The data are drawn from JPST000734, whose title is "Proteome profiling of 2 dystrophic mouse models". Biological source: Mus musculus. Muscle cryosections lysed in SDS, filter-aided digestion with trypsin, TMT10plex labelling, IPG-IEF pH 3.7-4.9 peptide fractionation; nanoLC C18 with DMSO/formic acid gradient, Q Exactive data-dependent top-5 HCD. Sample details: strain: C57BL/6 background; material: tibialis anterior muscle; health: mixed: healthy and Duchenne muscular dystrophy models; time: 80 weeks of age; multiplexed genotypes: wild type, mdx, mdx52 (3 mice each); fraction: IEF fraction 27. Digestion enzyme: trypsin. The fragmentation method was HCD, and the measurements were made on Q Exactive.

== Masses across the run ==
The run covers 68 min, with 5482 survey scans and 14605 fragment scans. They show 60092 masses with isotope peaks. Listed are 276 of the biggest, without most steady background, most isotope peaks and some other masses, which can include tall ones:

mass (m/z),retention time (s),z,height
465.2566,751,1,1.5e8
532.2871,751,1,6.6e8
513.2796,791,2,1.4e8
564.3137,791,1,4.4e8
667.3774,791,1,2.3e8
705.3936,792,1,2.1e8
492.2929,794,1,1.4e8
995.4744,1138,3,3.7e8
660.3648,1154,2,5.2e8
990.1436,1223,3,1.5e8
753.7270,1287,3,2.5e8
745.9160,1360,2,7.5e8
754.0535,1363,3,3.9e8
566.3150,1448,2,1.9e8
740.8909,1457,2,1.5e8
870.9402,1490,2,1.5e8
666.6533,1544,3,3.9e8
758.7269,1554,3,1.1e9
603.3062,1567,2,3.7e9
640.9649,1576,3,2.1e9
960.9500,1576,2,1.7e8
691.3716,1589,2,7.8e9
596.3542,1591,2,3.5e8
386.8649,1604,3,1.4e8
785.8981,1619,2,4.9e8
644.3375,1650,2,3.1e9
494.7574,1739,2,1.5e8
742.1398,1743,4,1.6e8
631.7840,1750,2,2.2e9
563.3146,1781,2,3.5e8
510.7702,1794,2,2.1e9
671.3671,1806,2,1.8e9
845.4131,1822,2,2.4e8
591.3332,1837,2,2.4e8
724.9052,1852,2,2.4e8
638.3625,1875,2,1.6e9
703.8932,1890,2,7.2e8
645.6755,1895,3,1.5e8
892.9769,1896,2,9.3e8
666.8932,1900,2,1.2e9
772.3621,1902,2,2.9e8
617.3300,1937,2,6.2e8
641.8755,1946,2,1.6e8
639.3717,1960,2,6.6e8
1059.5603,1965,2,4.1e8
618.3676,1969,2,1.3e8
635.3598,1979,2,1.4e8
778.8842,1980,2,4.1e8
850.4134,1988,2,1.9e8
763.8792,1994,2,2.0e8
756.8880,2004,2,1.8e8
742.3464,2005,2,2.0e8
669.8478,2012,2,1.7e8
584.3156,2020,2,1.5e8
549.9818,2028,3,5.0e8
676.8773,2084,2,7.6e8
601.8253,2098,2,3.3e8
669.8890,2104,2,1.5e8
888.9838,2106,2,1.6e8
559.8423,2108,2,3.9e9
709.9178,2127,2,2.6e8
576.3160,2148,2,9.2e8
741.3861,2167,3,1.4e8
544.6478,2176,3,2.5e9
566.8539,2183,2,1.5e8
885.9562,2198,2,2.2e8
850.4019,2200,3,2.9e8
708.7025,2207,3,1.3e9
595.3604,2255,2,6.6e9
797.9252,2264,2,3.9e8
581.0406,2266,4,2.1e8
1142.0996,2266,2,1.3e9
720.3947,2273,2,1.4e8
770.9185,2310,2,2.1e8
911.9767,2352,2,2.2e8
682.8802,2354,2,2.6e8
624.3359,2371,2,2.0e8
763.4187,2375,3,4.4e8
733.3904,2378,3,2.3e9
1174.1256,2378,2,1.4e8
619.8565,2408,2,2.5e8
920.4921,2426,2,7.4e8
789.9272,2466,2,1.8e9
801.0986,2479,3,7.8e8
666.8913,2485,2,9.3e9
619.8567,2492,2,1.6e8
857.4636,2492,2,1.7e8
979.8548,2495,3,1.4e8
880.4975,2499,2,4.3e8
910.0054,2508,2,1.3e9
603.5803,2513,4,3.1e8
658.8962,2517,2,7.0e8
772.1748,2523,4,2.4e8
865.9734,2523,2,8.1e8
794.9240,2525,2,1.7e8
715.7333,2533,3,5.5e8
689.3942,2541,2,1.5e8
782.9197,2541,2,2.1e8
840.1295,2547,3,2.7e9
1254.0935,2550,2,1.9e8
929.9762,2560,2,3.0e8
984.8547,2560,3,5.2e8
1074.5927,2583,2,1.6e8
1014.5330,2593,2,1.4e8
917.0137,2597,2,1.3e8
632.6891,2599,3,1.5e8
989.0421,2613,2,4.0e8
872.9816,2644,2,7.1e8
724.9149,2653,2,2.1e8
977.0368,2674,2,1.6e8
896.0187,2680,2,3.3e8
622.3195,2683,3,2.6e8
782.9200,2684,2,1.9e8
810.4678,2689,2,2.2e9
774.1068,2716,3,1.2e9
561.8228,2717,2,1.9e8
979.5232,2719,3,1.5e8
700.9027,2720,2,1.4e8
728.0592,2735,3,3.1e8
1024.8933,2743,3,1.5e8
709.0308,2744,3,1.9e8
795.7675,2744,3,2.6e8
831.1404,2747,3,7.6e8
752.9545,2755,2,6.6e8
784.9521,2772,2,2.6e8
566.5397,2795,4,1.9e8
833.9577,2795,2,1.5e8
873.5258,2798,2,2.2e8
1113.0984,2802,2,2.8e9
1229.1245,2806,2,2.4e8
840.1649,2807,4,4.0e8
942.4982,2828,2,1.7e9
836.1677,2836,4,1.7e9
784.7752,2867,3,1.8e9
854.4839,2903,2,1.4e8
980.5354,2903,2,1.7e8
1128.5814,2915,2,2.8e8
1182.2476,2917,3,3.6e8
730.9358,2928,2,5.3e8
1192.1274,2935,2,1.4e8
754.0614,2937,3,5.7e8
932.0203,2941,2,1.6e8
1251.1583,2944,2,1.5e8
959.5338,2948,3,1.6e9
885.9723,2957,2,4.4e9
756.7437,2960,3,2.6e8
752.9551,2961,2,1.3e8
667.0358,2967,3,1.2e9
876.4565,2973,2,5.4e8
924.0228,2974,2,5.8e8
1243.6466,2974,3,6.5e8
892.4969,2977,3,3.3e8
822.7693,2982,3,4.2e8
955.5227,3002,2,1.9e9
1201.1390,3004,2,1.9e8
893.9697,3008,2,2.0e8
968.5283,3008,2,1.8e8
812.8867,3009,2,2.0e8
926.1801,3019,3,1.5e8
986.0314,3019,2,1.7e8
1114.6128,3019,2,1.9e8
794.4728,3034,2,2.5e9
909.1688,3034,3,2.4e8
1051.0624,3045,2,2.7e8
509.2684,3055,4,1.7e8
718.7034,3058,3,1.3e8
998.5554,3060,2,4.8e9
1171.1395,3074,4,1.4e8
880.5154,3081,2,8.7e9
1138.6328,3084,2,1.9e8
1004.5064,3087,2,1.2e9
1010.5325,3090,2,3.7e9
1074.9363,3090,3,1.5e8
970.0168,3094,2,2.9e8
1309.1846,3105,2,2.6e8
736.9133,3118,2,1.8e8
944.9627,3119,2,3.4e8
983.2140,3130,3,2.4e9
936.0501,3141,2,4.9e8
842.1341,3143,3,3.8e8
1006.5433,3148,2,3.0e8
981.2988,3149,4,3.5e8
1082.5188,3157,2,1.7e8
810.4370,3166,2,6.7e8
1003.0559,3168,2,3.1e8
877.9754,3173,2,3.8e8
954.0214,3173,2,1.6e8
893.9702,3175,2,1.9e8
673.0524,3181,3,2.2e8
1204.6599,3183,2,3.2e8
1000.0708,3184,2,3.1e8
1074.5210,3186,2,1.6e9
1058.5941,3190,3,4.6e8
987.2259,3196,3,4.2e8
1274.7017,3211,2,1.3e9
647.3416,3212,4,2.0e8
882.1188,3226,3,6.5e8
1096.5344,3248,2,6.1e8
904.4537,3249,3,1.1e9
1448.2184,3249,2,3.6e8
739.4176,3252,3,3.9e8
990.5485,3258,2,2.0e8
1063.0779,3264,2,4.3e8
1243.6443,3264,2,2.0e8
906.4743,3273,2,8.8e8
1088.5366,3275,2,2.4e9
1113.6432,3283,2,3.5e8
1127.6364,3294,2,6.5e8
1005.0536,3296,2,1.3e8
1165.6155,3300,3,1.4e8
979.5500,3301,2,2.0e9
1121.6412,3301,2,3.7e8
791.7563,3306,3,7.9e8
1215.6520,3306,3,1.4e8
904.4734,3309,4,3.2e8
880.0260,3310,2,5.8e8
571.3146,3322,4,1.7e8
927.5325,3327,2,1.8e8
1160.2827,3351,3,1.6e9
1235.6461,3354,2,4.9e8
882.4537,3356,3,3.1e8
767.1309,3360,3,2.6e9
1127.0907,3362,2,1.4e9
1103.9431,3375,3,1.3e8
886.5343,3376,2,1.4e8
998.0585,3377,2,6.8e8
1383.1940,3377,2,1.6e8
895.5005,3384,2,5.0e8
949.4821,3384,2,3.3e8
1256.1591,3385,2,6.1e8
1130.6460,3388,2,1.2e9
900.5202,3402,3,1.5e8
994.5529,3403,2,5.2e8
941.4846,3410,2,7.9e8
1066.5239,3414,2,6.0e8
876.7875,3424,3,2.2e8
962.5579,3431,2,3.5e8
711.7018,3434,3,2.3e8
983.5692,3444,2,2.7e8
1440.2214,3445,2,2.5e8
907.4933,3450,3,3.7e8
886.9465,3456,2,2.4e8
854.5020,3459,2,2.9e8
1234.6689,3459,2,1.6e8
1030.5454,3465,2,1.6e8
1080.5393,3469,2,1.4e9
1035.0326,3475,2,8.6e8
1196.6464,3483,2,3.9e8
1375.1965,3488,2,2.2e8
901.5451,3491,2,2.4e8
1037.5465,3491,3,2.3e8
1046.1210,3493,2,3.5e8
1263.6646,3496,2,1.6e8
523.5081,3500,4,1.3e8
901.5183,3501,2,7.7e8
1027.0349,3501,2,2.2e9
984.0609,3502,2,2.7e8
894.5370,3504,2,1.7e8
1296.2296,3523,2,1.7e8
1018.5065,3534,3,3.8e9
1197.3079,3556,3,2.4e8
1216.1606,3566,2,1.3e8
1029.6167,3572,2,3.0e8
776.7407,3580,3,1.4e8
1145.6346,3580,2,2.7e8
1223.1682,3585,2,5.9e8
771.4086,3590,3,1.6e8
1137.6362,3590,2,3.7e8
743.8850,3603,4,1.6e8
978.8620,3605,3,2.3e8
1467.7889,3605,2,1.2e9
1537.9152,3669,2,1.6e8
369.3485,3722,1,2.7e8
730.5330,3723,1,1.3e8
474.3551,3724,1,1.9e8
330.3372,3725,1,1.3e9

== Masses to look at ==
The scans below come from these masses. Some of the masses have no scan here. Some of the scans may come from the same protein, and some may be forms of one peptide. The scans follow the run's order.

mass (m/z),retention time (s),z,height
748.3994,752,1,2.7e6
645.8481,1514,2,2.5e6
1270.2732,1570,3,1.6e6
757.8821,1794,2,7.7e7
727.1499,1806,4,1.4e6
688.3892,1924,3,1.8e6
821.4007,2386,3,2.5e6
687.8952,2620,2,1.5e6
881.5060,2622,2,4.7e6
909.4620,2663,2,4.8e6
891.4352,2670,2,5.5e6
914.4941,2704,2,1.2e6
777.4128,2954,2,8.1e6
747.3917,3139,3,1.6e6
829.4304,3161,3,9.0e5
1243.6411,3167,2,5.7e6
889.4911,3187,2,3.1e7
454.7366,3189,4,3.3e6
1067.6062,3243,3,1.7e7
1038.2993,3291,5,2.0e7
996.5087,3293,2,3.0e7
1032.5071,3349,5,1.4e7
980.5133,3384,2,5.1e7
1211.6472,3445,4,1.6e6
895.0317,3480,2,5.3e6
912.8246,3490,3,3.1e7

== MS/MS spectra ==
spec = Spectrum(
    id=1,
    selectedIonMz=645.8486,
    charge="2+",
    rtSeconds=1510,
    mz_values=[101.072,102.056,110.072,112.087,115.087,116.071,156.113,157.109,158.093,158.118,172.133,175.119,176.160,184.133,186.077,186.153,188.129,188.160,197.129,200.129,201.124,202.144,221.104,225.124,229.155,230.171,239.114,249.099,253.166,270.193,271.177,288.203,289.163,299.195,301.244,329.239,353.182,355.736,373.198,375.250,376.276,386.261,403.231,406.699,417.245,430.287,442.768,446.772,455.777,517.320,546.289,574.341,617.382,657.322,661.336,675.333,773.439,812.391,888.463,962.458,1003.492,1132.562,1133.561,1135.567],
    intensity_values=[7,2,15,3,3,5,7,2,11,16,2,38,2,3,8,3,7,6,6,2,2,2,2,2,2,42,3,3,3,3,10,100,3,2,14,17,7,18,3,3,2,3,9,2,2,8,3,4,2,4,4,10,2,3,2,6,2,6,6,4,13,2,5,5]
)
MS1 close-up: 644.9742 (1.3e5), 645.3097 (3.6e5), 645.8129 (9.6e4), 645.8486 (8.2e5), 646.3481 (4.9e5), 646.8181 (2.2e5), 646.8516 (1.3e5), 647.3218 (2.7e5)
Candidate: (+229.16)-VTSGAQDDLR (confidence 0.99)
Protein: Mitochondrial inner membrane m-AAA protease component paraplegin (Spg7, Q3ULF4)
Ion assignments:
y2 288.20
tag ion 230.17
y1 175.12
b1 329.24
a1 301.24
b8 1003.49
y1-NH3 158.09
b4 574.34
y2-NH3 271.18
y3 403.23
b2 430.29
imm. Q 101.07
b7 888.46
y9 962.46
b3 517.32
imm. R-NH3 112.09
y2-H2O 270.19
y1-H2O 157.11
b6 773.44

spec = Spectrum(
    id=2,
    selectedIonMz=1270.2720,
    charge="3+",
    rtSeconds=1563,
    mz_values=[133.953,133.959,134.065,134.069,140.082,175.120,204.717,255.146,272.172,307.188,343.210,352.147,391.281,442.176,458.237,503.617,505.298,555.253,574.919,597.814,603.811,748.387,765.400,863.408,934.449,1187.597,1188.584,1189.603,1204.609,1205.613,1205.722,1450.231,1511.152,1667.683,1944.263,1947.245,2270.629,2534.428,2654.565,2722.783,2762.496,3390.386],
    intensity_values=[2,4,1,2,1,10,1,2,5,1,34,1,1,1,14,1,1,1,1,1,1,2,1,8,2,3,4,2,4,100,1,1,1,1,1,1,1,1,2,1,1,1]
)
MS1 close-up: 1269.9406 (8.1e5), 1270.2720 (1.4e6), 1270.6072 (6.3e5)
Candidate: not identified

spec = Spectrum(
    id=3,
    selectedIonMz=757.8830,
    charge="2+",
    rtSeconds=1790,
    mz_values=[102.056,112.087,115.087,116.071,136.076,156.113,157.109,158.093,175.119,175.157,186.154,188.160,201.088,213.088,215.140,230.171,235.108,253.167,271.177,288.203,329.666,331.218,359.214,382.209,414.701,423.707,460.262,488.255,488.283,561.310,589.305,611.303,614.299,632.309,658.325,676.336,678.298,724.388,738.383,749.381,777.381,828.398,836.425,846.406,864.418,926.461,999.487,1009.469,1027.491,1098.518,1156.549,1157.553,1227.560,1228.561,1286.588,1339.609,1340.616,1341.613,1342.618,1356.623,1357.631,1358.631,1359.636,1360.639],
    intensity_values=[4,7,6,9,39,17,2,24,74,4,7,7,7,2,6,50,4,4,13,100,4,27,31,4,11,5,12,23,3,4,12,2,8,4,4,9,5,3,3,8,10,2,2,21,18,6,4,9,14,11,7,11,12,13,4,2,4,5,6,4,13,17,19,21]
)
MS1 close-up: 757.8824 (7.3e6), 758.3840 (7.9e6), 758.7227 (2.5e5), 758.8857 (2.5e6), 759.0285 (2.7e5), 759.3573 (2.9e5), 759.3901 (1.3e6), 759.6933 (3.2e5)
Candidate: (+229.16)-EETSTSYAELR (confidence 0.99)
Protein: Titin (Ttn, A2ASS6)
Ion assignments:
y2 288.20
y1 175.12
tag ion 230.17
imm. Y 136.08
b1 359.21
a1 331.22
y1-NH3 158.09
b2 488.26
b6-H2O 846.41
b6 864.42
b9 13C 1228.56
y2-NH3 271.18
b3 589.31
b9 1227.56
a2 460.26
b8 1098.52
b5 777.38
b4 676.34
b7-H2O 1009.47
y10 1156.55
int(AE) 201.09
imm. R-NH3 112.09
y8 926.46
a3 561.31
b4-H2O 658.33
int(YA) 235.11
imm. E 102.06
y6 738.38
y4 488.28
a6 836.43
y1-H2O 157.11

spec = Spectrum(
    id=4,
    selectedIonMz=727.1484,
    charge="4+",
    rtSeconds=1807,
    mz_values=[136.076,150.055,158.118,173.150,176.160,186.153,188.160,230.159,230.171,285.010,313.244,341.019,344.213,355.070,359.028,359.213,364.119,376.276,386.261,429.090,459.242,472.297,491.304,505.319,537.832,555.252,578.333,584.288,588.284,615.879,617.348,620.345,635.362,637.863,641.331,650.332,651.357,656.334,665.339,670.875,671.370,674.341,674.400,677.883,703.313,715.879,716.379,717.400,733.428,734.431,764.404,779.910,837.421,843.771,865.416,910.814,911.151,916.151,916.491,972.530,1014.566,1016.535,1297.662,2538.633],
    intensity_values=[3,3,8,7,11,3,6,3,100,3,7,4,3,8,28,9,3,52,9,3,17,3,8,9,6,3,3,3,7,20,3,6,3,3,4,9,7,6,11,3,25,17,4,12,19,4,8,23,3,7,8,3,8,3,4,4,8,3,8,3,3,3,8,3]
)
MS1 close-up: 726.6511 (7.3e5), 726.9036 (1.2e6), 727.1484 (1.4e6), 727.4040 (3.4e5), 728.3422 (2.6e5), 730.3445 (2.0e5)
Candidate: (+229.16)-NDEDQK(+229.16)IEQDGVK(+229.16)PEDK(+229.16) via the M+2 peak (confidence 0.85); else (+229.16)-NDEDQK(+229.16)IEQ(+0.98)DGVK(+229.16)PEDK(+229.16) via the M+1 peak (confidence 0.05)
The 1 Da shift has two readings: isotope or deamidation.
Protein: Neuromodulin (Gap43, P06837)
Ion assignments for the leading candidate:
tag ion 230.17
y1 376.28
y4 717.40
y7++ 615.88
b4 703.31
b2 459.24
b10++ 837.42
b8++ 13C 716.38
y2 491.30
y13+++ 734.43
b7++ 651.36
b3 588.28
y5++ 537.83
y3 620.35
b8++ 715.88
b9++ 779.91
b1 344.21

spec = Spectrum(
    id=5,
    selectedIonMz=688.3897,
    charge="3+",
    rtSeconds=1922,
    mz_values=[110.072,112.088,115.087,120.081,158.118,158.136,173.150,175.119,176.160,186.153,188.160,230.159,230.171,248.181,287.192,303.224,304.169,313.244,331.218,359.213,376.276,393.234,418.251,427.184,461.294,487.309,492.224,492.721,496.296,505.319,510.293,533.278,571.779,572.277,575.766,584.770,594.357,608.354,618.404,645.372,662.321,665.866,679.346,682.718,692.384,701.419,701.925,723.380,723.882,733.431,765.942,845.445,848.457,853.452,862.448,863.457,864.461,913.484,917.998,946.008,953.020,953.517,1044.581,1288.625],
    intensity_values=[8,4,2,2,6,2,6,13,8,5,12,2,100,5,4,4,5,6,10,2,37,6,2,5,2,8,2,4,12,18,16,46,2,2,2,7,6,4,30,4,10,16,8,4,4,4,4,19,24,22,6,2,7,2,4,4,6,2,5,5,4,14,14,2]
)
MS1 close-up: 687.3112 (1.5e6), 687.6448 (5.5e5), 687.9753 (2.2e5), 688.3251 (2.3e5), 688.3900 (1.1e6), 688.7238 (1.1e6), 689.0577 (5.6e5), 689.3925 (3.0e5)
Candidate: (+229.16)-TSDEK(+229.16)PVDDIEK(+229.16) (confidence 0.99)
Protein: Large ribosomal subunit protein uL1m (Mrpl1, Q99N96)
Ion assignments:
tag ion 230.17
b3 533.28
y1 376.28
y3 618.40
b9++ 13C 723.88
y4 733.43
b9++ 723.38
y2 505.32
b5++ 510.29
b8++ 665.87
y7 1044.58
b4 662.32
b1 331.22
y2-H2O 487.31
y5 848.46
y9++ 765.94
int(PVDD) 427.18
precursor-NH3+++ 682.72
y8++ 13C 701.93
y8++ 701.42
a1 303.22
b7++ 608.35
b2 418.25

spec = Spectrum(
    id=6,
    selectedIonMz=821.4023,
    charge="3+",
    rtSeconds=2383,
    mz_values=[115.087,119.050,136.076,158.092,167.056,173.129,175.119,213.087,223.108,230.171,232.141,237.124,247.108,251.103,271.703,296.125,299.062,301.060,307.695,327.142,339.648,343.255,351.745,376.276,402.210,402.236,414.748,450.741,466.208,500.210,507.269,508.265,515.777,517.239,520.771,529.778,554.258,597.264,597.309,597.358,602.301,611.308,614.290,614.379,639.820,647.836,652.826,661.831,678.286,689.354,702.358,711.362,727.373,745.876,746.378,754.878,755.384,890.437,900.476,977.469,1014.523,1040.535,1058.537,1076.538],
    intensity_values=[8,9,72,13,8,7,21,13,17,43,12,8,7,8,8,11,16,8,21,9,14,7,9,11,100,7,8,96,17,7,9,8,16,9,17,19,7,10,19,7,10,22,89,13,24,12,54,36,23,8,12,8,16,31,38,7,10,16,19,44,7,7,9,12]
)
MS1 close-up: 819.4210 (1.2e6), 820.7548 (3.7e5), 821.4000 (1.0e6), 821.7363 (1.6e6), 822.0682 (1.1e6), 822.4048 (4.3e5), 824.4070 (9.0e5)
Candidate: (+229.16)-IRDNGDGTYTVSYLPDM(+15.99)SGR (confidence 0.99)
Protein: Filamin-C (Flnc, Q8VHX6)
Ion assignments:
y4-CH4SO 402.21
b6++ 450.74
y6-CH4SO 614.29
imm. Y 136.08
b10-H2O++ 652.83
y9-CH4SO 977.47
tag ion 230.17
b12-H2O++ 13C 746.38
b10++ 661.83
b12-H2O++ 745.88
y6 678.29
b9++ 611.31
y1 175.12
b3++ 307.70
b6 900.48
b8++ 529.78
int(SY-CO) 223.11
y4 466.21
b8-H2O++ 520.77
y7-CH4SO 727.37
y8-CH4SO 890.44
y6++ 339.65
y1-NH3 158.09
int(PD) 213.09
b3 614.38
y10-CH4SO 1076.54
y2 232.14
b11-H2O++ 702.36
b12++ 13C 755.38
b9-H2O++ 602.30
y5-CH4SO 517.24
b8 1058.54
int(SY) 251.10
b11++ 711.36
b8-H2O 1040.54
b1 343.26
b12++ 754.88
b3-NH3 597.36

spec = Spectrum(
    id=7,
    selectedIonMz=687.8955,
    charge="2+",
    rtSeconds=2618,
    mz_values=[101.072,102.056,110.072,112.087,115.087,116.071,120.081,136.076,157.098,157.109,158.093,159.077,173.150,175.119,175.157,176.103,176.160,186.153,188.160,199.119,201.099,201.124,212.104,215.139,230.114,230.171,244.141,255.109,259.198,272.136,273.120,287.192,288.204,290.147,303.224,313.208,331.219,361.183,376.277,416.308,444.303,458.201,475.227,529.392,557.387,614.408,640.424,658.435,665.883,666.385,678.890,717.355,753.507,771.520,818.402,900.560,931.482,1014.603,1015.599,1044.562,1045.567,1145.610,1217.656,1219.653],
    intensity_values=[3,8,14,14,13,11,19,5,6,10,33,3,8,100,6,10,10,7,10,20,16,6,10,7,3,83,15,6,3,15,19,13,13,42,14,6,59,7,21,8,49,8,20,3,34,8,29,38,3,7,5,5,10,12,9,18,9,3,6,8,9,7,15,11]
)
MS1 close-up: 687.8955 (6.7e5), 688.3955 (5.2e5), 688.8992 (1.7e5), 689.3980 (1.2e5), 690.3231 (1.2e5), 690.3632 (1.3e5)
Candidate: (+229.16)-TLLTIENAN(+0.98)R (confidence 0.99)
Protein: Titin (Ttn, A2ASS6)
Ion assignments:
y1 175.12
tag ion 230.17
b1 331.22
b2 444.30
y2 290.15
b4 658.44
b3 557.39
y1-NH3 158.09
b4-H2O 640.42
y4 475.23
y2-NH3 273.12
b6 900.56
y2-H2O 272.14
a1 303.22
imm. R-NH3 112.09
b5 771.52
b5-H2O 753.51
y1-H2O 157.11
y7 818.40
y9 13C 1045.57
y8 931.48
y4-NH3 458.20
imm. E 102.06
a2 416.31
y9 1044.56
y3 361.18
int(LT) 215.14
y6 717.36
precursor-H2O++ 678.89
b7 1014.60
a3 529.39

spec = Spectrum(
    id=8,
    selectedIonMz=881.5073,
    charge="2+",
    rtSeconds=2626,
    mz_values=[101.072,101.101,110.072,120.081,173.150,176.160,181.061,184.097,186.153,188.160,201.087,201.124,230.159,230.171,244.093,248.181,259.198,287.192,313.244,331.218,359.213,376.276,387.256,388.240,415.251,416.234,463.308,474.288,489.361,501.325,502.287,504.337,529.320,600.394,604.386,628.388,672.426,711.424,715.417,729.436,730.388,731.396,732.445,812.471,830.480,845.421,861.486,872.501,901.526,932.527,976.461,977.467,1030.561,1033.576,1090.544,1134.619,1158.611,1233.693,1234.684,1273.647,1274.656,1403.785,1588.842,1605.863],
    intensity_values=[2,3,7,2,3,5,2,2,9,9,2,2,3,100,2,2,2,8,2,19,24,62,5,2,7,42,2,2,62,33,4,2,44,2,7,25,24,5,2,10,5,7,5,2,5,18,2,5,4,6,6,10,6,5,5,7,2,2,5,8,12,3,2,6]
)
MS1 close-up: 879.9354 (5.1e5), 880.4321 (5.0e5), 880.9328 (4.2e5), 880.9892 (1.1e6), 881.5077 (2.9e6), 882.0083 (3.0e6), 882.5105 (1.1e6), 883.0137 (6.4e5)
Candidate: (+229.16)-EGIVTTAEQDIK(+229.16) (confidence 0.99)
Protein: Heat shock protein 75 kDa, mitochondrial (Trap1, Q9CQN1)
Ion assignments:
tag ion 230.17
y1 376.28
y2 489.36
b3 529.32
b2 416.23
a3 501.33
b4 628.39
b1 359.21
a1 331.22
b10 13C 1274.66
b5 729.44
b10 1273.65
y8 1134.62
y3 604.39
y6 932.53
b8 1030.56
b6 830.48
y4 732.45
y7 1033.58
precursor-H2O++ 872.50
b5-H2O 711.42
b7 901.53
y11 1403.79
a4 600.39
y9 1233.69
a2 388.24
y5 861.49
b6-H2O 812.47
int(QD) 244.09
int(VT) 201.12
b9 1158.61
imm. Q 101.07
y4-NH3 715.42
int(AE) 201.09

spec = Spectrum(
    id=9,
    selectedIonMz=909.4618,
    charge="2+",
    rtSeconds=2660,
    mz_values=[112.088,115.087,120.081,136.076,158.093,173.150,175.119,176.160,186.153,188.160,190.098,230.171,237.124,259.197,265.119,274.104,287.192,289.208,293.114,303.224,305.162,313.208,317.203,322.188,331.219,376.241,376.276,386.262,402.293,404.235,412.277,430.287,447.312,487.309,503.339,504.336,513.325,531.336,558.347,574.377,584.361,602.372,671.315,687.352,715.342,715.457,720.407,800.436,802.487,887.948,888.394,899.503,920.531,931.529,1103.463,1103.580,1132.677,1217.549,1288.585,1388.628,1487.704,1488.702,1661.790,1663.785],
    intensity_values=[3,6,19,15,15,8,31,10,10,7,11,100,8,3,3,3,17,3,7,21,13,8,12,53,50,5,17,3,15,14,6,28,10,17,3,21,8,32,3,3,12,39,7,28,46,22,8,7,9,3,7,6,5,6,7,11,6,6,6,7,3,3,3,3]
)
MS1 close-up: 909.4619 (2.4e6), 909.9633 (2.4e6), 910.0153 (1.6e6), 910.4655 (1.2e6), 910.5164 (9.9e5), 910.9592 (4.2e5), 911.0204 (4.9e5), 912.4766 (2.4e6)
Candidate: (+229.16)-TVTALSEGDTYEFR (confidence 0.99)
Protein: Titin (Ttn, A2ASS6)
Ion assignments:
tag ion 230.17
y2 322.19
b1 331.22
y5 715.34
b4 602.37
b3 531.34
y1 175.12
b2 430.29
b5 715.46
a1 303.22
imm. F 120.08
imm. Y 136.08
a2 402.29
y1-NH3 158.09
y2-NH3 305.16
b4-H2O 584.36
b9 1103.58
b6 802.49
b3-H2O 513.33
int(TY-CO) 237.12
y12 1388.63
y9 1103.46
int(YE) 293.11
b7 931.53
b2-H2O 412.28
a3 503.34
a4 574.38
y13 13C 1488.70
y13 1487.70
int(TY) 265.12
int(SEG) 274.10
imm. R-NH3 112.09

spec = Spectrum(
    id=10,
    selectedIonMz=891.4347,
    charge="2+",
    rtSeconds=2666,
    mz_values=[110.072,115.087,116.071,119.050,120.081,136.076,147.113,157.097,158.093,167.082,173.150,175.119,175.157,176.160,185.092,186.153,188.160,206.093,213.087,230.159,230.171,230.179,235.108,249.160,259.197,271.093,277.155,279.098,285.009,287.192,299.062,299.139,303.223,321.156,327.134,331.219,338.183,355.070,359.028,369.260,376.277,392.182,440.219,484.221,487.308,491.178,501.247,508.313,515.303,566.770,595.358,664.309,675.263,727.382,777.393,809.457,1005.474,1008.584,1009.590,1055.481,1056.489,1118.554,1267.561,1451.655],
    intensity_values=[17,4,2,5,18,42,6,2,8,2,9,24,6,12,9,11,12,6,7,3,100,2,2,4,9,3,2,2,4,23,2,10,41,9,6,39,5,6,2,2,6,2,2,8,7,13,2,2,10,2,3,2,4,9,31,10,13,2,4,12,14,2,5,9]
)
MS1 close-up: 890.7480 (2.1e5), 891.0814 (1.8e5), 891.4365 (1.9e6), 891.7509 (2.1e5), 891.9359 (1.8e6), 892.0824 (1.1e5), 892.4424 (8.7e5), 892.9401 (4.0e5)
Candidate: (+229.16)-TPSPDYDLYYYR (confidence 0.99)
Protein: Titin (Ttn, A2ASS6)
Ion assignments:
tag ion 230.17
imm. Y 136.08
a1 303.22
b1 331.22
y5 777.39
y1 175.12
y7 13C 1056.49
b7 1005.47
int(PDYD) 491.18
y7 1055.48
b3 515.30
int(YY-CO) 299.14
b5 727.38
int(PS) 185.09
y2-NH3 321.16
y11 1451.66
y1-NH3 158.09
y3-NH3 484.22
int(PD) 213.09
a3 487.31
int(YY) 327.13
y2 338.18
y9 1267.56
int(PSPDYD) 675.26
int(LY-CO) 249.16
b8 1118.55
y4 664.31
int(PS-CO) 157.10
int(PS-H2O) 167.08
y3 501.25
int(LY) 277.16
int(YDL) 392.18
int(LYY) 440.22
int(DY) 279.10

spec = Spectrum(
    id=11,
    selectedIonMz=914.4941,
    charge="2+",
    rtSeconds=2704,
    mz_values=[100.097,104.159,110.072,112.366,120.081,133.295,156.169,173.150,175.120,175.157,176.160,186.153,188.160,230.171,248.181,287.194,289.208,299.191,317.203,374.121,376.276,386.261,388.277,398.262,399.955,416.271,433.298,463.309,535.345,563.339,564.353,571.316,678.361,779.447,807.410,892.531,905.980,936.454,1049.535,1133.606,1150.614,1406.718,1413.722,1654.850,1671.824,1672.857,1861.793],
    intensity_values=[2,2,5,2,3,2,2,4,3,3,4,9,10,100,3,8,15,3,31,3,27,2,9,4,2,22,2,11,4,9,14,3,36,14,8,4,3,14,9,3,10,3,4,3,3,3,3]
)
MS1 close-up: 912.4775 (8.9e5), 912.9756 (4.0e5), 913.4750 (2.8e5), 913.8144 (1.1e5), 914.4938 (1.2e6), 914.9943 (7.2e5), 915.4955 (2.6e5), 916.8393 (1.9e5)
Candidate: (+229.16)-SVFDEELTNTSK(+229.16) (confidence 0.99)
Protein: Probable ATP-dependent RNA helicase DDX27 (Ddx27, Q921N6)
Ion assignments:
tag ion 230.17
b4 678.36
b1 317.20
y1 376.28
b2 416.27
a1 289.21
y5 779.45
b6 936.45
y3 564.35
y2 463.31
y8 1150.61
a2 388.28
b3 563.34
b7 1049.54
b5 807.41
b2-H2O 398.26
a3 535.35
y6 892.53
precursor-NH3++ 905.98
imm. F 120.08
int(DEE) 374.12

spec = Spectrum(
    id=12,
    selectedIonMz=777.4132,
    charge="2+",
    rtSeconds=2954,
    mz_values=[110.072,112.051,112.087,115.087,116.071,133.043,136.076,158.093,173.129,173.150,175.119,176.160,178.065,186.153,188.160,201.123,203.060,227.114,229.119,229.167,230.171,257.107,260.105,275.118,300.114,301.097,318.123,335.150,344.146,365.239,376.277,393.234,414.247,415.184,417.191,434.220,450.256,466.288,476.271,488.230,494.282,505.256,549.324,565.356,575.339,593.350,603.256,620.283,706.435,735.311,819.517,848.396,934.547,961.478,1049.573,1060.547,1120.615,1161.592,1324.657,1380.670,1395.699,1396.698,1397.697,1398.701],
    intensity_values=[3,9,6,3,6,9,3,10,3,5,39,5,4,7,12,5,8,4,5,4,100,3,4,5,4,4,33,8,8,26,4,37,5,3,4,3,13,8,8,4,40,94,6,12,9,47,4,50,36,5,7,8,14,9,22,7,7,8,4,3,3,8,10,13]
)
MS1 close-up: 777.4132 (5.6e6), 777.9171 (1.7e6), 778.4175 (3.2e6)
Candidate: (+229.16)-YTVILDN(+0.98)AVC(+57.02)R (confidence 0.99)
Protein: Titin (Ttn, A2ASS6)
Ion assignments:
tag ion 230.17
y4 505.26
y5 620.28
b3 593.35
b2 494.28
y1 175.12
b1 393.23
b4 706.44
y2-NH3 318.12
a1 365.24
b7 1049.57
b6 934.55
a3 565.36
y1-NH3 158.09
b3-H2O 575.34
imm. C(cam) 133.04
y8 961.48
int(LDN(+0.98)) 344.15
a2 466.29
y10 1161.59
y7 848.40
y2 335.15
b2-H2O 476.27
b5 819.52
b8 1120.62
y9 1060.55
imm. R-NH3 112.09
y6 735.31
int(LD) 229.12
int(TV) 201.12
y3-NH3 417.19
y4-NH3 488.23
int(VC(+57.02)) 260.11
y5-NH3 603.26
int(TV-CO) 173.13
int(LDN(+0.98)A) 415.18
imm. Y 136.08
y3 434.22

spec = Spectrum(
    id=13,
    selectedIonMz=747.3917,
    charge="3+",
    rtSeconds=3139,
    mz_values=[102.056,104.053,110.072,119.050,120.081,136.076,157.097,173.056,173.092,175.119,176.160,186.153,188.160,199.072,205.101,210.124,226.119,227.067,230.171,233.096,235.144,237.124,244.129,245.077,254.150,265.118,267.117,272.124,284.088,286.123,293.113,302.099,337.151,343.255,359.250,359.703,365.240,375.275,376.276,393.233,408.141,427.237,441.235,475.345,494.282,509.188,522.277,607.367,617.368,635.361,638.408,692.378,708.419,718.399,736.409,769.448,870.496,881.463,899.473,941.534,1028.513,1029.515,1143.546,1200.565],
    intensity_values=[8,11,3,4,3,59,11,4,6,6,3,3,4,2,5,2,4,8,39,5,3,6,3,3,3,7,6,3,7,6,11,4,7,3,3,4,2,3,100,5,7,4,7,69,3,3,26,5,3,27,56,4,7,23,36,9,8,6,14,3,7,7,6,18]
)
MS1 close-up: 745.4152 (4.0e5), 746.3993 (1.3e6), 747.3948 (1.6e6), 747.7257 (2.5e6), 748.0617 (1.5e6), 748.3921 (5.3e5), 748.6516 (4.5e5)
Candidate: (+229.16)-YEITYEDGVATMYVK(+229.16) (confidence 0.99)
Protein: Titin (Ttn, A2ASS6)
Ion assignments:
y1 376.28
y2 475.35
imm. Y 136.08
y3 638.41
tag ion 230.17
b4 736.41
b3 635.36
b2 522.28
b4-H2O 718.40
b8 1200.57
b5 899.47
int(GV) 157.10
imm. M 104.05
int(YE) 293.11
y4 769.45
imm. E 102.06
int(ED-H2O) 227.07
y5 870.50
b6 13C 1029.52
int(EDG-H2O) 284.09
b6 1028.51
int(YED) 408.14
a4 708.42
int(TY) 265.12
b7 1143.55
b5-H2O 881.46
int(AT) 173.09
int(TY-CO) 237.12
b1 393.23
int(TM-CO) 205.10
int(TM) 233.10
a3 607.37
int(DG) 173.06
int(EDG) 302.10
y5-NH3++ 427.24
int(DGV) 272.12
y6 941.53
y1-NH3 359.25
a2 494.28
int(ED) 245.08
int(TYED) 509.19
a1 365.24

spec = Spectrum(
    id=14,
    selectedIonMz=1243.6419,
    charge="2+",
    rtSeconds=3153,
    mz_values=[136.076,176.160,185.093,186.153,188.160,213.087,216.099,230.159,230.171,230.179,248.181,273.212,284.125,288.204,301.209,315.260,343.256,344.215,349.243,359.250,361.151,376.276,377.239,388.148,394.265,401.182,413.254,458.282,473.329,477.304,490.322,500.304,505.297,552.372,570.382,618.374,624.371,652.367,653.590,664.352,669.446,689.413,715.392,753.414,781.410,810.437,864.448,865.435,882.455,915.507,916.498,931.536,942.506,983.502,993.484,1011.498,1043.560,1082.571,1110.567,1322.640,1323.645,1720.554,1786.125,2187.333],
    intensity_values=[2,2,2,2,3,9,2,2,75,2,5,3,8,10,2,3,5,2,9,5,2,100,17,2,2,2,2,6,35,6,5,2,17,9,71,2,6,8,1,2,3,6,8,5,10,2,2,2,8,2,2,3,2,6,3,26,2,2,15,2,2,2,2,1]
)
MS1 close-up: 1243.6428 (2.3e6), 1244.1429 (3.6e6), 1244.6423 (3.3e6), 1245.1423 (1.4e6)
Candidate: (+229.16)-FQFETEVPDAYNM(+15.99)VPPK(+229.16) (confidence 0.99)
Protein: NEDD8-conjugating enzyme UBE2F (Ube2f, Q9CY34)
Ion assignments:
y1 376.28
tag ion 230.17
y3 570.38
y2 473.33
b6 1011.50
b1 377.24
b2 505.30
b7 1110.57
b4 781.41
int(PD) 213.09
y3-H2O 552.37
a1 349.24
b3 652.37
int(PDA) 284.13
b5 882.46
a2 477.30
a6 983.50
a3 624.37
y1-NH3 359.25
a4 753.41
b6-H2O 993.48
y4 669.45
imm. Y 136.08
a7 1082.57
b9 13C 1323.65
b5-H2O 864.45
b9 1322.64
int(PD-CO) 185.09
b5-NH3 865.44

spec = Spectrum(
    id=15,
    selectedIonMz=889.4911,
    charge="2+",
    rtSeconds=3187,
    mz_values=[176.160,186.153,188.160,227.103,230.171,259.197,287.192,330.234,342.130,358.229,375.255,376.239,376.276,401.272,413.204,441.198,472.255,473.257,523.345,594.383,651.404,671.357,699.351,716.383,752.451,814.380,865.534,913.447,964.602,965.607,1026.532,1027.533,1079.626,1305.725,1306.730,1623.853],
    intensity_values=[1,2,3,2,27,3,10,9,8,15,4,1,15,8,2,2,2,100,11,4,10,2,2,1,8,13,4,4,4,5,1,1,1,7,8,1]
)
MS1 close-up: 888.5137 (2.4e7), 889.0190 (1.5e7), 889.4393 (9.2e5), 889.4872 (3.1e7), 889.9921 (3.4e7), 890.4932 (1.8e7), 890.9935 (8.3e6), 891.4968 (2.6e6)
Candidate: (+229.16)-GADPEDVITGAFK(+229.16) (confidence 0.99)
Protein: Myosin regulatory light chain 11 (Myl11, P97457)
Ion assignments:
b3 473.26
tag ion 230.17
y1 376.28
b2 358.23
b6 814.38
y2 523.35
y4 651.40
b1 287.19
a2 330.23
y5 752.45
int(DPE) 342.13
y10 13C 1306.73
y10 1305.73
y7 13C 965.61
y7 964.60
b7 913.45
y6 865.53
y3 594.38
a1 259.20
int(PEDV) 441.20
b5 699.35
int(PE) 227.10
a5 671.36
b8 13C 1027.53
y8 1079.63
b8 1026.53

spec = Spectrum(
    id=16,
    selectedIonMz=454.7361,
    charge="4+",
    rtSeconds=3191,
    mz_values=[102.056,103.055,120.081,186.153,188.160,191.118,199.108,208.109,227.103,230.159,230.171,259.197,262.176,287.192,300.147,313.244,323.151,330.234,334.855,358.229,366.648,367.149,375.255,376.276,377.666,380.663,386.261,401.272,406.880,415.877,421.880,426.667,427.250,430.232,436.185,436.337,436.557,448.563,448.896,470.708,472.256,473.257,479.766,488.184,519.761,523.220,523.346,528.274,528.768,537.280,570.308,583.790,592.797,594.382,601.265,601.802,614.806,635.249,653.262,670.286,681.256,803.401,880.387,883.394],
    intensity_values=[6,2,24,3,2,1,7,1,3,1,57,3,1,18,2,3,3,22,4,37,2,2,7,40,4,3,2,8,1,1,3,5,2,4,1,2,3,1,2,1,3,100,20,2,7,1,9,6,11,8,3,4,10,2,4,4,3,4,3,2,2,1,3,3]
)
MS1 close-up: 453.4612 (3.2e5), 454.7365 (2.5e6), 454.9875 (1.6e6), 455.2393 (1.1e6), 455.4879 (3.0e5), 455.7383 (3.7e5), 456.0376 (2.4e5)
Relative to scan 15, the neutral mass is about 37.95 Da heavier. The peaks in common include scan 15's b1, b2, b3, y1, y2 and y3.
Candidate: (+229.16)-GADPEDVITGAFK(+229.16) with a calcium ion in place of two protons (+37.947 Da) (unlocalised) (confidence 0.90)
Protein: Myosin regulatory light chain 11 (Myl11, P97457)
Ion assignments:
b3 473.26
tag ion 230.17
y1 376.28
b2 358.23
imm. F 120.08
a2 330.23
b1 287.19
y2 523.35
int(PE-CO) 199.11
imm. E 102.06
int(PE) 227.10
b4 570.31
y9-H2O++ 614.81
a1 259.20
y3 594.38
y2++ 262.18

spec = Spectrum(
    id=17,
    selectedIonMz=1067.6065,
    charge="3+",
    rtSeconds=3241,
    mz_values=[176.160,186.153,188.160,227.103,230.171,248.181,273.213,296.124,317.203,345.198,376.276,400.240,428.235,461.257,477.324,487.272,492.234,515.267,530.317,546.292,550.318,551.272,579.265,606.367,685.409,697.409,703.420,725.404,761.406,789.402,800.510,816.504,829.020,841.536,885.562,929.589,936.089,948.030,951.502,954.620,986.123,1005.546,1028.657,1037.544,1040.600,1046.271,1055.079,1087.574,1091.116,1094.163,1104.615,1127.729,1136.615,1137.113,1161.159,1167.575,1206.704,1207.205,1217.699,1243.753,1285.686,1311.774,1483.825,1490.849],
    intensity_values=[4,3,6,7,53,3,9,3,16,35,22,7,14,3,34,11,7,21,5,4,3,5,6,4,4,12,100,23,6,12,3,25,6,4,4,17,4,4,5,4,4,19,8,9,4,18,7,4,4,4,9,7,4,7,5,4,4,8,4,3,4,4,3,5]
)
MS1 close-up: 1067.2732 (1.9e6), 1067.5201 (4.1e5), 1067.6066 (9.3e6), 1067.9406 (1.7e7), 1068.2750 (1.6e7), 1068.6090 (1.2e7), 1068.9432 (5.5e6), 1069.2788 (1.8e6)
Candidate: (+229.16)-DM(+15.99)SPLPESEVTLGK(+229.16)DVVILPETK(+229.16) (confidence 0.99)
Protein: Microtubule-associated protein 4 (Map4, P27546)
Ion assignments:
y4 703.42
tag ion 230.17
b1 345.20
y2 477.32
y5 816.50
b5-CH4SO 725.40
y1 376.28
b3-CH4SO 515.27
precursor-CH4SO+++ 1046.27
y6 929.59
a1 317.20
b2-CH4SO 428.24
b5 789.40
b15++ 1037.54
y7 1028.66
y18++ 13C 1207.21
y8 1127.73
int(PE) 227.10
b17++ 13C 1137.11
y5-NH3++ 400.24
b2 492.23
b3 579.27
a5 761.41
y11++ 829.02
a3 551.27
b7-CH4SO 951.50
int(GK(+229.16)D) 530.32
y12++ 885.56
b9-CH4SO 1167.58
y13++ 936.09
y3 606.37
y4-H2O 685.41
b17++ 1136.62
y20++ 1311.77
y18++ 1206.70
y10++ 800.51

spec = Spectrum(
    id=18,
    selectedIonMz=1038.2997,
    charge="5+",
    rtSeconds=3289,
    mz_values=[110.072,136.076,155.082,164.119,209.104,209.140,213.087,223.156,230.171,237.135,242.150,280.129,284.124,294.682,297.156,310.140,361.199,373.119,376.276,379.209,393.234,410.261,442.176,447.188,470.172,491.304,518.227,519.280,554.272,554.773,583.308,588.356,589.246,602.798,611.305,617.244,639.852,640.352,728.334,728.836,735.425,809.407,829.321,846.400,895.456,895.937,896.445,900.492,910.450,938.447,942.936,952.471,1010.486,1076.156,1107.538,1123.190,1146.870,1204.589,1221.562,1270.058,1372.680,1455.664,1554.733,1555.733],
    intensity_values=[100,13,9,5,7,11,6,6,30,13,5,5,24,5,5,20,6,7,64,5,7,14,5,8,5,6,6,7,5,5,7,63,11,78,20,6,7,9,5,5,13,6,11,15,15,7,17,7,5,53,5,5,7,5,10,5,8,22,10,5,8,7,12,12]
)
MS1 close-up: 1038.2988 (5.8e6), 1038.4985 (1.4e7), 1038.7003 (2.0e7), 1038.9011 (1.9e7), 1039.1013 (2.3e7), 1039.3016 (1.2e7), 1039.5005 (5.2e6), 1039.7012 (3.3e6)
Candidate: (+229.16)-YW(+31.99)PTEPGEYAVHVIC(+57.02)DDEDIRDSPFIAHIQPAPPDC(+57.02)FPDK(+229.16) (confidence 0.40); else other (confidence 0.60)
Protein: Filamin-C (Flnc, Q8VHX6), if the peptide is right
Ion assignments:
imm. H 110.07
y8++ 602.80
y1 376.28
y3 588.36
b5 938.45
tag ion 230.17
int(EPG) 284.12
y8 1204.59
int(PPD) 310.14
b2 611.31
y5 895.46
b12++ 846.40
imm. Y 136.08
int(VH) 237.14
y4 735.43
b11 13C 1555.73
b11 1554.73
int(VH-CO) 209.14
y7 1107.54
b8 1221.56
int(PG) 155.08
int(PGEY) 447.19
y10 1372.68
b13++ 895.94
int(AH) 209.10
int(PDC(+57.02)) 373.12
b1 393.23
y6 1010.49
a2 583.31
b10 1455.66
y2 491.30
int(PD) 213.09
b4 809.41
int(PGEYA) 518.23
int(PPDC(+57.02)F) 617.24
y3++ 294.68
b14++ 952.47
y7++ 13C 554.77
a5 910.45
int(HIQ) 379.21
int(PPDC(+57.02)) 470.17
int(IQ) 242.15
y7++ 554.27
int(QPA) 297.16

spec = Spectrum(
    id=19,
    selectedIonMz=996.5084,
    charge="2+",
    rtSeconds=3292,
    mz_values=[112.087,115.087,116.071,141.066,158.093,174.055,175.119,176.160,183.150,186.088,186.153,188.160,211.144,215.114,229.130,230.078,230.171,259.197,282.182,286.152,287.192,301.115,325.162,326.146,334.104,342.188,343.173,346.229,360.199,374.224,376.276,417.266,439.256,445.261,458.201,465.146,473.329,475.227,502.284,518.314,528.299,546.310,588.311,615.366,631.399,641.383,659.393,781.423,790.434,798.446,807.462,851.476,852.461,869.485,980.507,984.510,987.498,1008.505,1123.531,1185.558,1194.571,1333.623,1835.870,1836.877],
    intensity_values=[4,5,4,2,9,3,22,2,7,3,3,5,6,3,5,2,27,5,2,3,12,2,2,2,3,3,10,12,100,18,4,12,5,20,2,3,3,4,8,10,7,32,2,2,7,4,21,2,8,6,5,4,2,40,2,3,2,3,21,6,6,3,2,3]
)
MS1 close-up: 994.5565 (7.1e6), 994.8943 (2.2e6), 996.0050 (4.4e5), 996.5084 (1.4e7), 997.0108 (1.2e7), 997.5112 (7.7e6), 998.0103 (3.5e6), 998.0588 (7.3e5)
Candidate: (+229.16)-GSATLMW(+31.99)DAPLLDGGAR (confidence 0.90)
Protein: Titin (Ttn, A2ASS6)
Ion assignments:
y4 360.20
y9 869.49
b4 546.31
tag ion 230.17
y1 175.12
b5 659.39
b8 1123.53
b3 445.26
b2 374.22
b1 287.19
a2 346.23
a3 417.27
y4-NH3 343.17
a4 518.31
y1-NH3 158.09
b6 790.43
a5 631.40
b4-H2O 528.30
int(PL-CO) 183.15
y8 798.45
int(PL) 211.14
b9 1194.57
y11-NH3 1185.56
int(PLLD) 439.26
a1 259.20
y2-NH3 229.13
imm. R-NH3 112.09
y5 475.23
b5-H2O 641.38
y9-H2O 851.48
y12 1333.62
int(W(+31.99)D) 334.10
int(GGA) 186.09
int(MW(+31.99)D) 465.15
b7 1008.51
y10 984.51
y3-NH3 286.15
y4-H2O 342.19
y6 588.31
precursor-H2O++ 987.50
int(DGG) 230.08
y5-NH3 458.20
a7 980.51
y8-NH3 781.42
int(DGGA) 301.12
y9-NH3 852.46
int(APL) 282.18

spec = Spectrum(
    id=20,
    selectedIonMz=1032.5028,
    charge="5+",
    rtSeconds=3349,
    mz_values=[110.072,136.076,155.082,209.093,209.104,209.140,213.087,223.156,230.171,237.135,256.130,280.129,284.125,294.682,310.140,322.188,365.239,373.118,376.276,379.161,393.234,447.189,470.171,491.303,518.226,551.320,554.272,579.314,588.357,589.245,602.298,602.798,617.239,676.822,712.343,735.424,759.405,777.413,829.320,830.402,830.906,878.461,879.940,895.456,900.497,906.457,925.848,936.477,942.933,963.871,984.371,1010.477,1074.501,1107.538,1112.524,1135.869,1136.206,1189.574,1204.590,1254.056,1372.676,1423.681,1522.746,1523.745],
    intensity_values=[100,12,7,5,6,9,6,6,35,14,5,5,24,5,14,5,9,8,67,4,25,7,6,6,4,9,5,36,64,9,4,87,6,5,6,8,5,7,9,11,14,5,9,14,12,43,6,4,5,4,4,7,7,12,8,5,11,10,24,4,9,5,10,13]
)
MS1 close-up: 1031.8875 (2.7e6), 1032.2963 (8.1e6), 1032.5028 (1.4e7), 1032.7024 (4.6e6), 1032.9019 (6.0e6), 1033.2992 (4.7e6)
Candidate: (+229.16)-YWPTEPGEYAVHVIC(+57.02)DDEDIRDSPFIAHIQPAPPDC(+57.02)FPDK(+229.16) via the M+3 peak (confidence 0.98)
Protein: Filamin-C (Flnc, Q8VHX6)
Ion assignments:
imm. H 110.07
y8++ 602.80
y1 376.28
y3 588.36
b5 906.46
b2 579.31
tag ion 230.17
b1 393.23
y8 1204.59
int(EPG) 284.13
int(PPD) 310.14
y5 895.46
int(VH) 237.14
b12++ 13C 830.91
b11 13C 1523.75
imm. Y 136.08
y7 1107.54
b12++ 830.40
b27+++ 13C 1136.21
b8 1189.57
b11 1522.75
int(VH-CO) 209.14
b13++ 879.94
a1 365.24
a2 551.32
y10 1372.68
int(PDC(+57.02)) 373.12
y4 735.42
int(PGEY) 447.19
b25+++ 1074.50
y6 1010.48
int(PG) 155.08
b4 777.41
int(PD) 213.09
y2 491.30
int(PPDC(+57.02)F) 617.24
int(PPDC(+57.02)) 470.17
int(AH) 209.10
a5 878.46
b10 1423.68
y3++ 294.68
b27+++ 1135.87
int(IAH) 322.19
y7++ 554.27
b4-H2O 759.41
b14++ 936.48
int(PGEYA) 518.23

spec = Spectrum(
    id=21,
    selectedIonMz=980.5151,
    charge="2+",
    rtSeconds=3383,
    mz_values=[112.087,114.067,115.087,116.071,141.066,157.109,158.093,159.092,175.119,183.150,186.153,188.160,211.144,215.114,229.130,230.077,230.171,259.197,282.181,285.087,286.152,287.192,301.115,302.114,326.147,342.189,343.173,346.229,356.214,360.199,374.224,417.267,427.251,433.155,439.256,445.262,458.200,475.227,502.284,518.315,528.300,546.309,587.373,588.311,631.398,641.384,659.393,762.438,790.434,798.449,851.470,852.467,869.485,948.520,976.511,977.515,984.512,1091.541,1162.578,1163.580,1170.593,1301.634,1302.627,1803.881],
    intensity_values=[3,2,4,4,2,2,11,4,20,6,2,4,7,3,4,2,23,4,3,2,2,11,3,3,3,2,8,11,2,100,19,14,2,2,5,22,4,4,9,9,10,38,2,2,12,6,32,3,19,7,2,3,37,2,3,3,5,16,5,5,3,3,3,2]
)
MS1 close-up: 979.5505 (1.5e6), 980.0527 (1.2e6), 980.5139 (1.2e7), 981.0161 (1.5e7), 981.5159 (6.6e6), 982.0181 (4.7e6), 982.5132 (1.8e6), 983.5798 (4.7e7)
Relative to scan 19, the neutral mass is about 31.99 Da lighter. The peaks in common include scan 19's b6, y1, y4, y5, y6, y8, y9 and y10. Shifted by that mass: that scan's b7 to 976.51, b8 to 1091.54, b9 to 1162.58, y12 to 1301.63.
Candidate: (+229.16)-GSATLMWDAPLLDGGAR (confidence 0.99)
Protein: Titin (Ttn, A2ASS6)
Ion assignments:
y4 360.20
b4 546.31
y9 869.49
b5 659.39
tag ion 230.17
b3 445.26
y1 175.12
b2 374.22
b6 790.43
b8 1091.54
a3 417.27
a5 631.40
a2 346.23
b1 287.19
y1-NH3 158.09
b4-H2O 528.30
a4 518.32
y4-NH3 343.17
int(PL) 211.14
y8 798.45
int(PL-CO) 183.15
b5-H2O 641.38
int(PLLD) 439.26
b9 13C 1163.58
y10 984.51
b9 1162.58
a1 259.20
imm. W 159.09
y5-NH3 458.20
y2-NH3 229.13
y5 475.23
y12 13C 1302.63
y12 1301.63
y11 1170.59
imm. R-NH3 112.09
int(WD) 302.11
int(DGGA) 301.12
a6 762.44
int(APL) 282.18
b7 13C 977.52
b7 976.51
y9-H2O 851.47
int(DGG) 230.08
int(MWD) 433.16
y6 588.31
a7 948.52
y1-H2O 157.11
y3-NH3 286.15
y4-H2O 342.19
b2-H2O 356.21
b3-H2O 427.25

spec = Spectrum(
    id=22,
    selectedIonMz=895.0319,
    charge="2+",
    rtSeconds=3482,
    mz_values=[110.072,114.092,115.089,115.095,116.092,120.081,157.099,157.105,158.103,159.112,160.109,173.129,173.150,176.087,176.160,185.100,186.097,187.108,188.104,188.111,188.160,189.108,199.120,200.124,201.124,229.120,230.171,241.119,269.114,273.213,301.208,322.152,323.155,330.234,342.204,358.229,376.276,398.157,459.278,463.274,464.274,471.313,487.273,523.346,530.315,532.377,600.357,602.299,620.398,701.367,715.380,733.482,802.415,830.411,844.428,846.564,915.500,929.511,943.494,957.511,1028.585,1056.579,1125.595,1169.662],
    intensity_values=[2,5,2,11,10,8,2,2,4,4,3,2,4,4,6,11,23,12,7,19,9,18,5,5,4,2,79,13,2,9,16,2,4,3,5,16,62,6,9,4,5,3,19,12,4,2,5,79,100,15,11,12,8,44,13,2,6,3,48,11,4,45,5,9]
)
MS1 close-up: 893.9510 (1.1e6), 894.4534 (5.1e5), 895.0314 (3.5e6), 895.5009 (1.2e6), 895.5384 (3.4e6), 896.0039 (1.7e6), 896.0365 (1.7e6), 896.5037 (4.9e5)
Candidate: (+229.16)-AGEDVQ(+0.98)LLIPFK(+229.16) (confidence 0.99)
Protein: Titin (Ttn, A2ASS6)
Ion assignments:
y3 620.40
tag ion 230.17
b4 602.30
y1 376.28
b7 943.49
b8 1056.58
b6 830.41
b3 487.27
b2 358.23
b1 301.21
b5 701.37
y2 523.35
y4 733.48
b9 1169.66
a1 273.21
a3 459.28
imm. F 120.08
a6 802.42
a7 915.50
int(VQ(+0.98)L) 342.20
a8 1028.59
int(VQ(+0.98)-CO) 201.12
a2 330.23
int(VQ(+0.98)) 229.12
y5 846.56

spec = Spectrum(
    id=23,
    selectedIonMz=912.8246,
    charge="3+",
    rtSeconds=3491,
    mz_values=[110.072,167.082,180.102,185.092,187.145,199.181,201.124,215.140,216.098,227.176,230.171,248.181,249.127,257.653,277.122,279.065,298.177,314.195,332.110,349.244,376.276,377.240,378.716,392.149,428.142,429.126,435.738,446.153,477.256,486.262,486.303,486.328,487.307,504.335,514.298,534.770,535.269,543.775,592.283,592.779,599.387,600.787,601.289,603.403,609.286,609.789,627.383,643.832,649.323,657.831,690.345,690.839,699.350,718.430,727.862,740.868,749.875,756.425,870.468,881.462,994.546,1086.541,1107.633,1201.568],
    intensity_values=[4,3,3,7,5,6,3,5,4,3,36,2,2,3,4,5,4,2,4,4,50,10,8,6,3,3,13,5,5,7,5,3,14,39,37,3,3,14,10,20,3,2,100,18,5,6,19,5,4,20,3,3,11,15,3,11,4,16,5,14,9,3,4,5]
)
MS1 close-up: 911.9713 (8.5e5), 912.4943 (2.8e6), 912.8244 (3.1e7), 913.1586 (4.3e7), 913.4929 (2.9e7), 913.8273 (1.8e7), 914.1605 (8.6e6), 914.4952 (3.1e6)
Candidate: (+229.16)-FHIENTDDLTTLIIM(+31.99)DVQK(+229.16) (confidence 0.90)
Protein: Titin (Ttn, A2ASS6)
Ion assignments:
b8++ 601.29
y1 376.28
y2 504.34
b2 514.30
tag ion 230.17
b8-NH3++ 592.78
b9++ 657.83
b3 627.38
y3 603.40
b4 756.43
y4 718.43
y2-NH3 487.31
y5 881.46
b7++ 543.78
b5++ 435.74
b10-H2O++ 699.35
b8-H2O++ 592.28
b1 377.24
y6 994.55
b4++ 378.72
b6++ 486.26
int(LI-CO) 199.18
int(IM(+31.99)D) 392.15
b5 870.47
a2 486.30
b8 1201.57
int(LT) 215.14
int(M(+31.99)D) 279.07
int(NTDD) 446.15
int(LT-CO) 187.15
b6-H2O++ 477.26
int(TDD) 332.11
imm. H 110.07
b9-NH3++ 649.32
a1 349.24
int(IM(+31.99)) 277.12
y7 1107.63
int(NT) 216.10
b11-H2O++ 749.88
int(LI) 227.18
a3 599.39
b7-H2O++ 13C 535.27
b7-H2O++ 534.77
b7 1086.54
b2++ 257.65
int(IM(+31.99)-CO) 249.13
b3++ 314.20

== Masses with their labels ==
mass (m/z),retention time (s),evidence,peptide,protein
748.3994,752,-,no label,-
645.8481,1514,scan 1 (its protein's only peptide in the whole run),(+229.16)-VTSGAQDDLR,Spg7 (rests on one peptide)
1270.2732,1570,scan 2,no label,-
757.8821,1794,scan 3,(+229.16)-EETSTSYAELR,Ttn
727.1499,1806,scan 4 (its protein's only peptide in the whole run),(+229.16)-NDEDQK(+229.16)IEQDGVK(+229.16)PEDK(+229.16) via the M+2 peak,Gap43 (rests on one peptide)
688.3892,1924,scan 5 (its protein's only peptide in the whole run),(+229.16)-TSDEK(+229.16)PVDDIEK(+229.16),Mrpl1 (rests on one peptide)
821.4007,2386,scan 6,(+229.16)-IRDNGDGTYTVSYLPDM(+15.99)SGR,Flnc
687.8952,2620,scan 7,(+229.16)-TLLTIENAN(+0.98)R,Ttn
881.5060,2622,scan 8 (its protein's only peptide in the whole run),(+229.16)-EGIVTTAEQDIK(+229.16),Trap1 (rests on one peptide)
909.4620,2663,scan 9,(+229.16)-TVTALSEGDTYEFR,Ttn
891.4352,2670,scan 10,(+229.16)-TPSPDYDLYYYR,Ttn
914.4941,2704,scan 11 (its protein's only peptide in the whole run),(+229.16)-SVFDEELTNTSK(+229.16),Ddx27 (rests on one peptide)
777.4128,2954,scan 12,(+229.16)-YTVILDN(+0.98)AVC(+57.02)R,Ttn
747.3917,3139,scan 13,(+229.16)-YEITYEDGVATMYVK(+229.16),Ttn
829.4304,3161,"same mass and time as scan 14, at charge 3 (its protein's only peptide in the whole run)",(+229.16)-FQFETEVPDAYNM(+15.99)VPPK(+229.16),Ube2f (rests on one peptide)
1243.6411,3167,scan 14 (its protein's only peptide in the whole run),(+229.16)-FQFETEVPDAYNM(+15.99)VPPK(+229.16),Ube2f (rests on one peptide)
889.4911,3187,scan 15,(+229.16)-GADPEDVITGAFK(+229.16),Myl11
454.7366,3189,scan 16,"(+229.16)-GADPEDVITGAFK(+229.16) plus a calcium ion in place of two protons (+37.947 Da), site not determined",Myl11
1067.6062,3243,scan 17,(+229.16)-DM(+15.99)SPLPESEVTLGK(+229.16)DVVILPETK(+229.16),Map4
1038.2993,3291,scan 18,(+229.16)-YW(+31.99)PTEPGEYAVHVIC(+57.02)DDEDIRDSPFIAHIQPAPPDC(+57.02)FPDK(+229.16) (only a guess),"Flnc, if the peptide is right"
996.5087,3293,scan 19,(+229.16)-GSATLMW(+31.99)DAPLLDGGAR,Ttn
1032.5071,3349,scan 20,(+229.16)-YWPTEPGEYAVHVIC(+57.02)DDEDIRDSPFIAHIQPAPPDC(+57.02)FPDK(+229.16) via the M+3 peak,Flnc
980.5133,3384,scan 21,(+229.16)-GSATLMWDAPLLDGGAR,Ttn
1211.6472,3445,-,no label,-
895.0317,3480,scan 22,(+229.16)-AGEDVQ(+0.98)LLIPFK(+229.16),Ttn
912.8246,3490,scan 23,(+229.16)-FHIENTDDLTTLIIM(+31.99)DVQK(+229.16),Ttn

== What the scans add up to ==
- Scans 3, 7, 9, 10, 12, 13, 19, 21, 22 and 23: 9 peptides of Titin (Ttn, A2ASS6). These scans cover residues 28029-28038, 29074-29085, 29423-29433, 30252-30268, 30791-30804, 33404-33418, 33859-33870, 33958-33968 and 35167-35185 of its 35213 residues.
- Scans 6 and 20: 2 peptides of Filamin-C (Flnc, Q8VHX6). These scans cover residues 631-670 and 1591-1610 of its 2726 residues. Scan 18 may belong here too.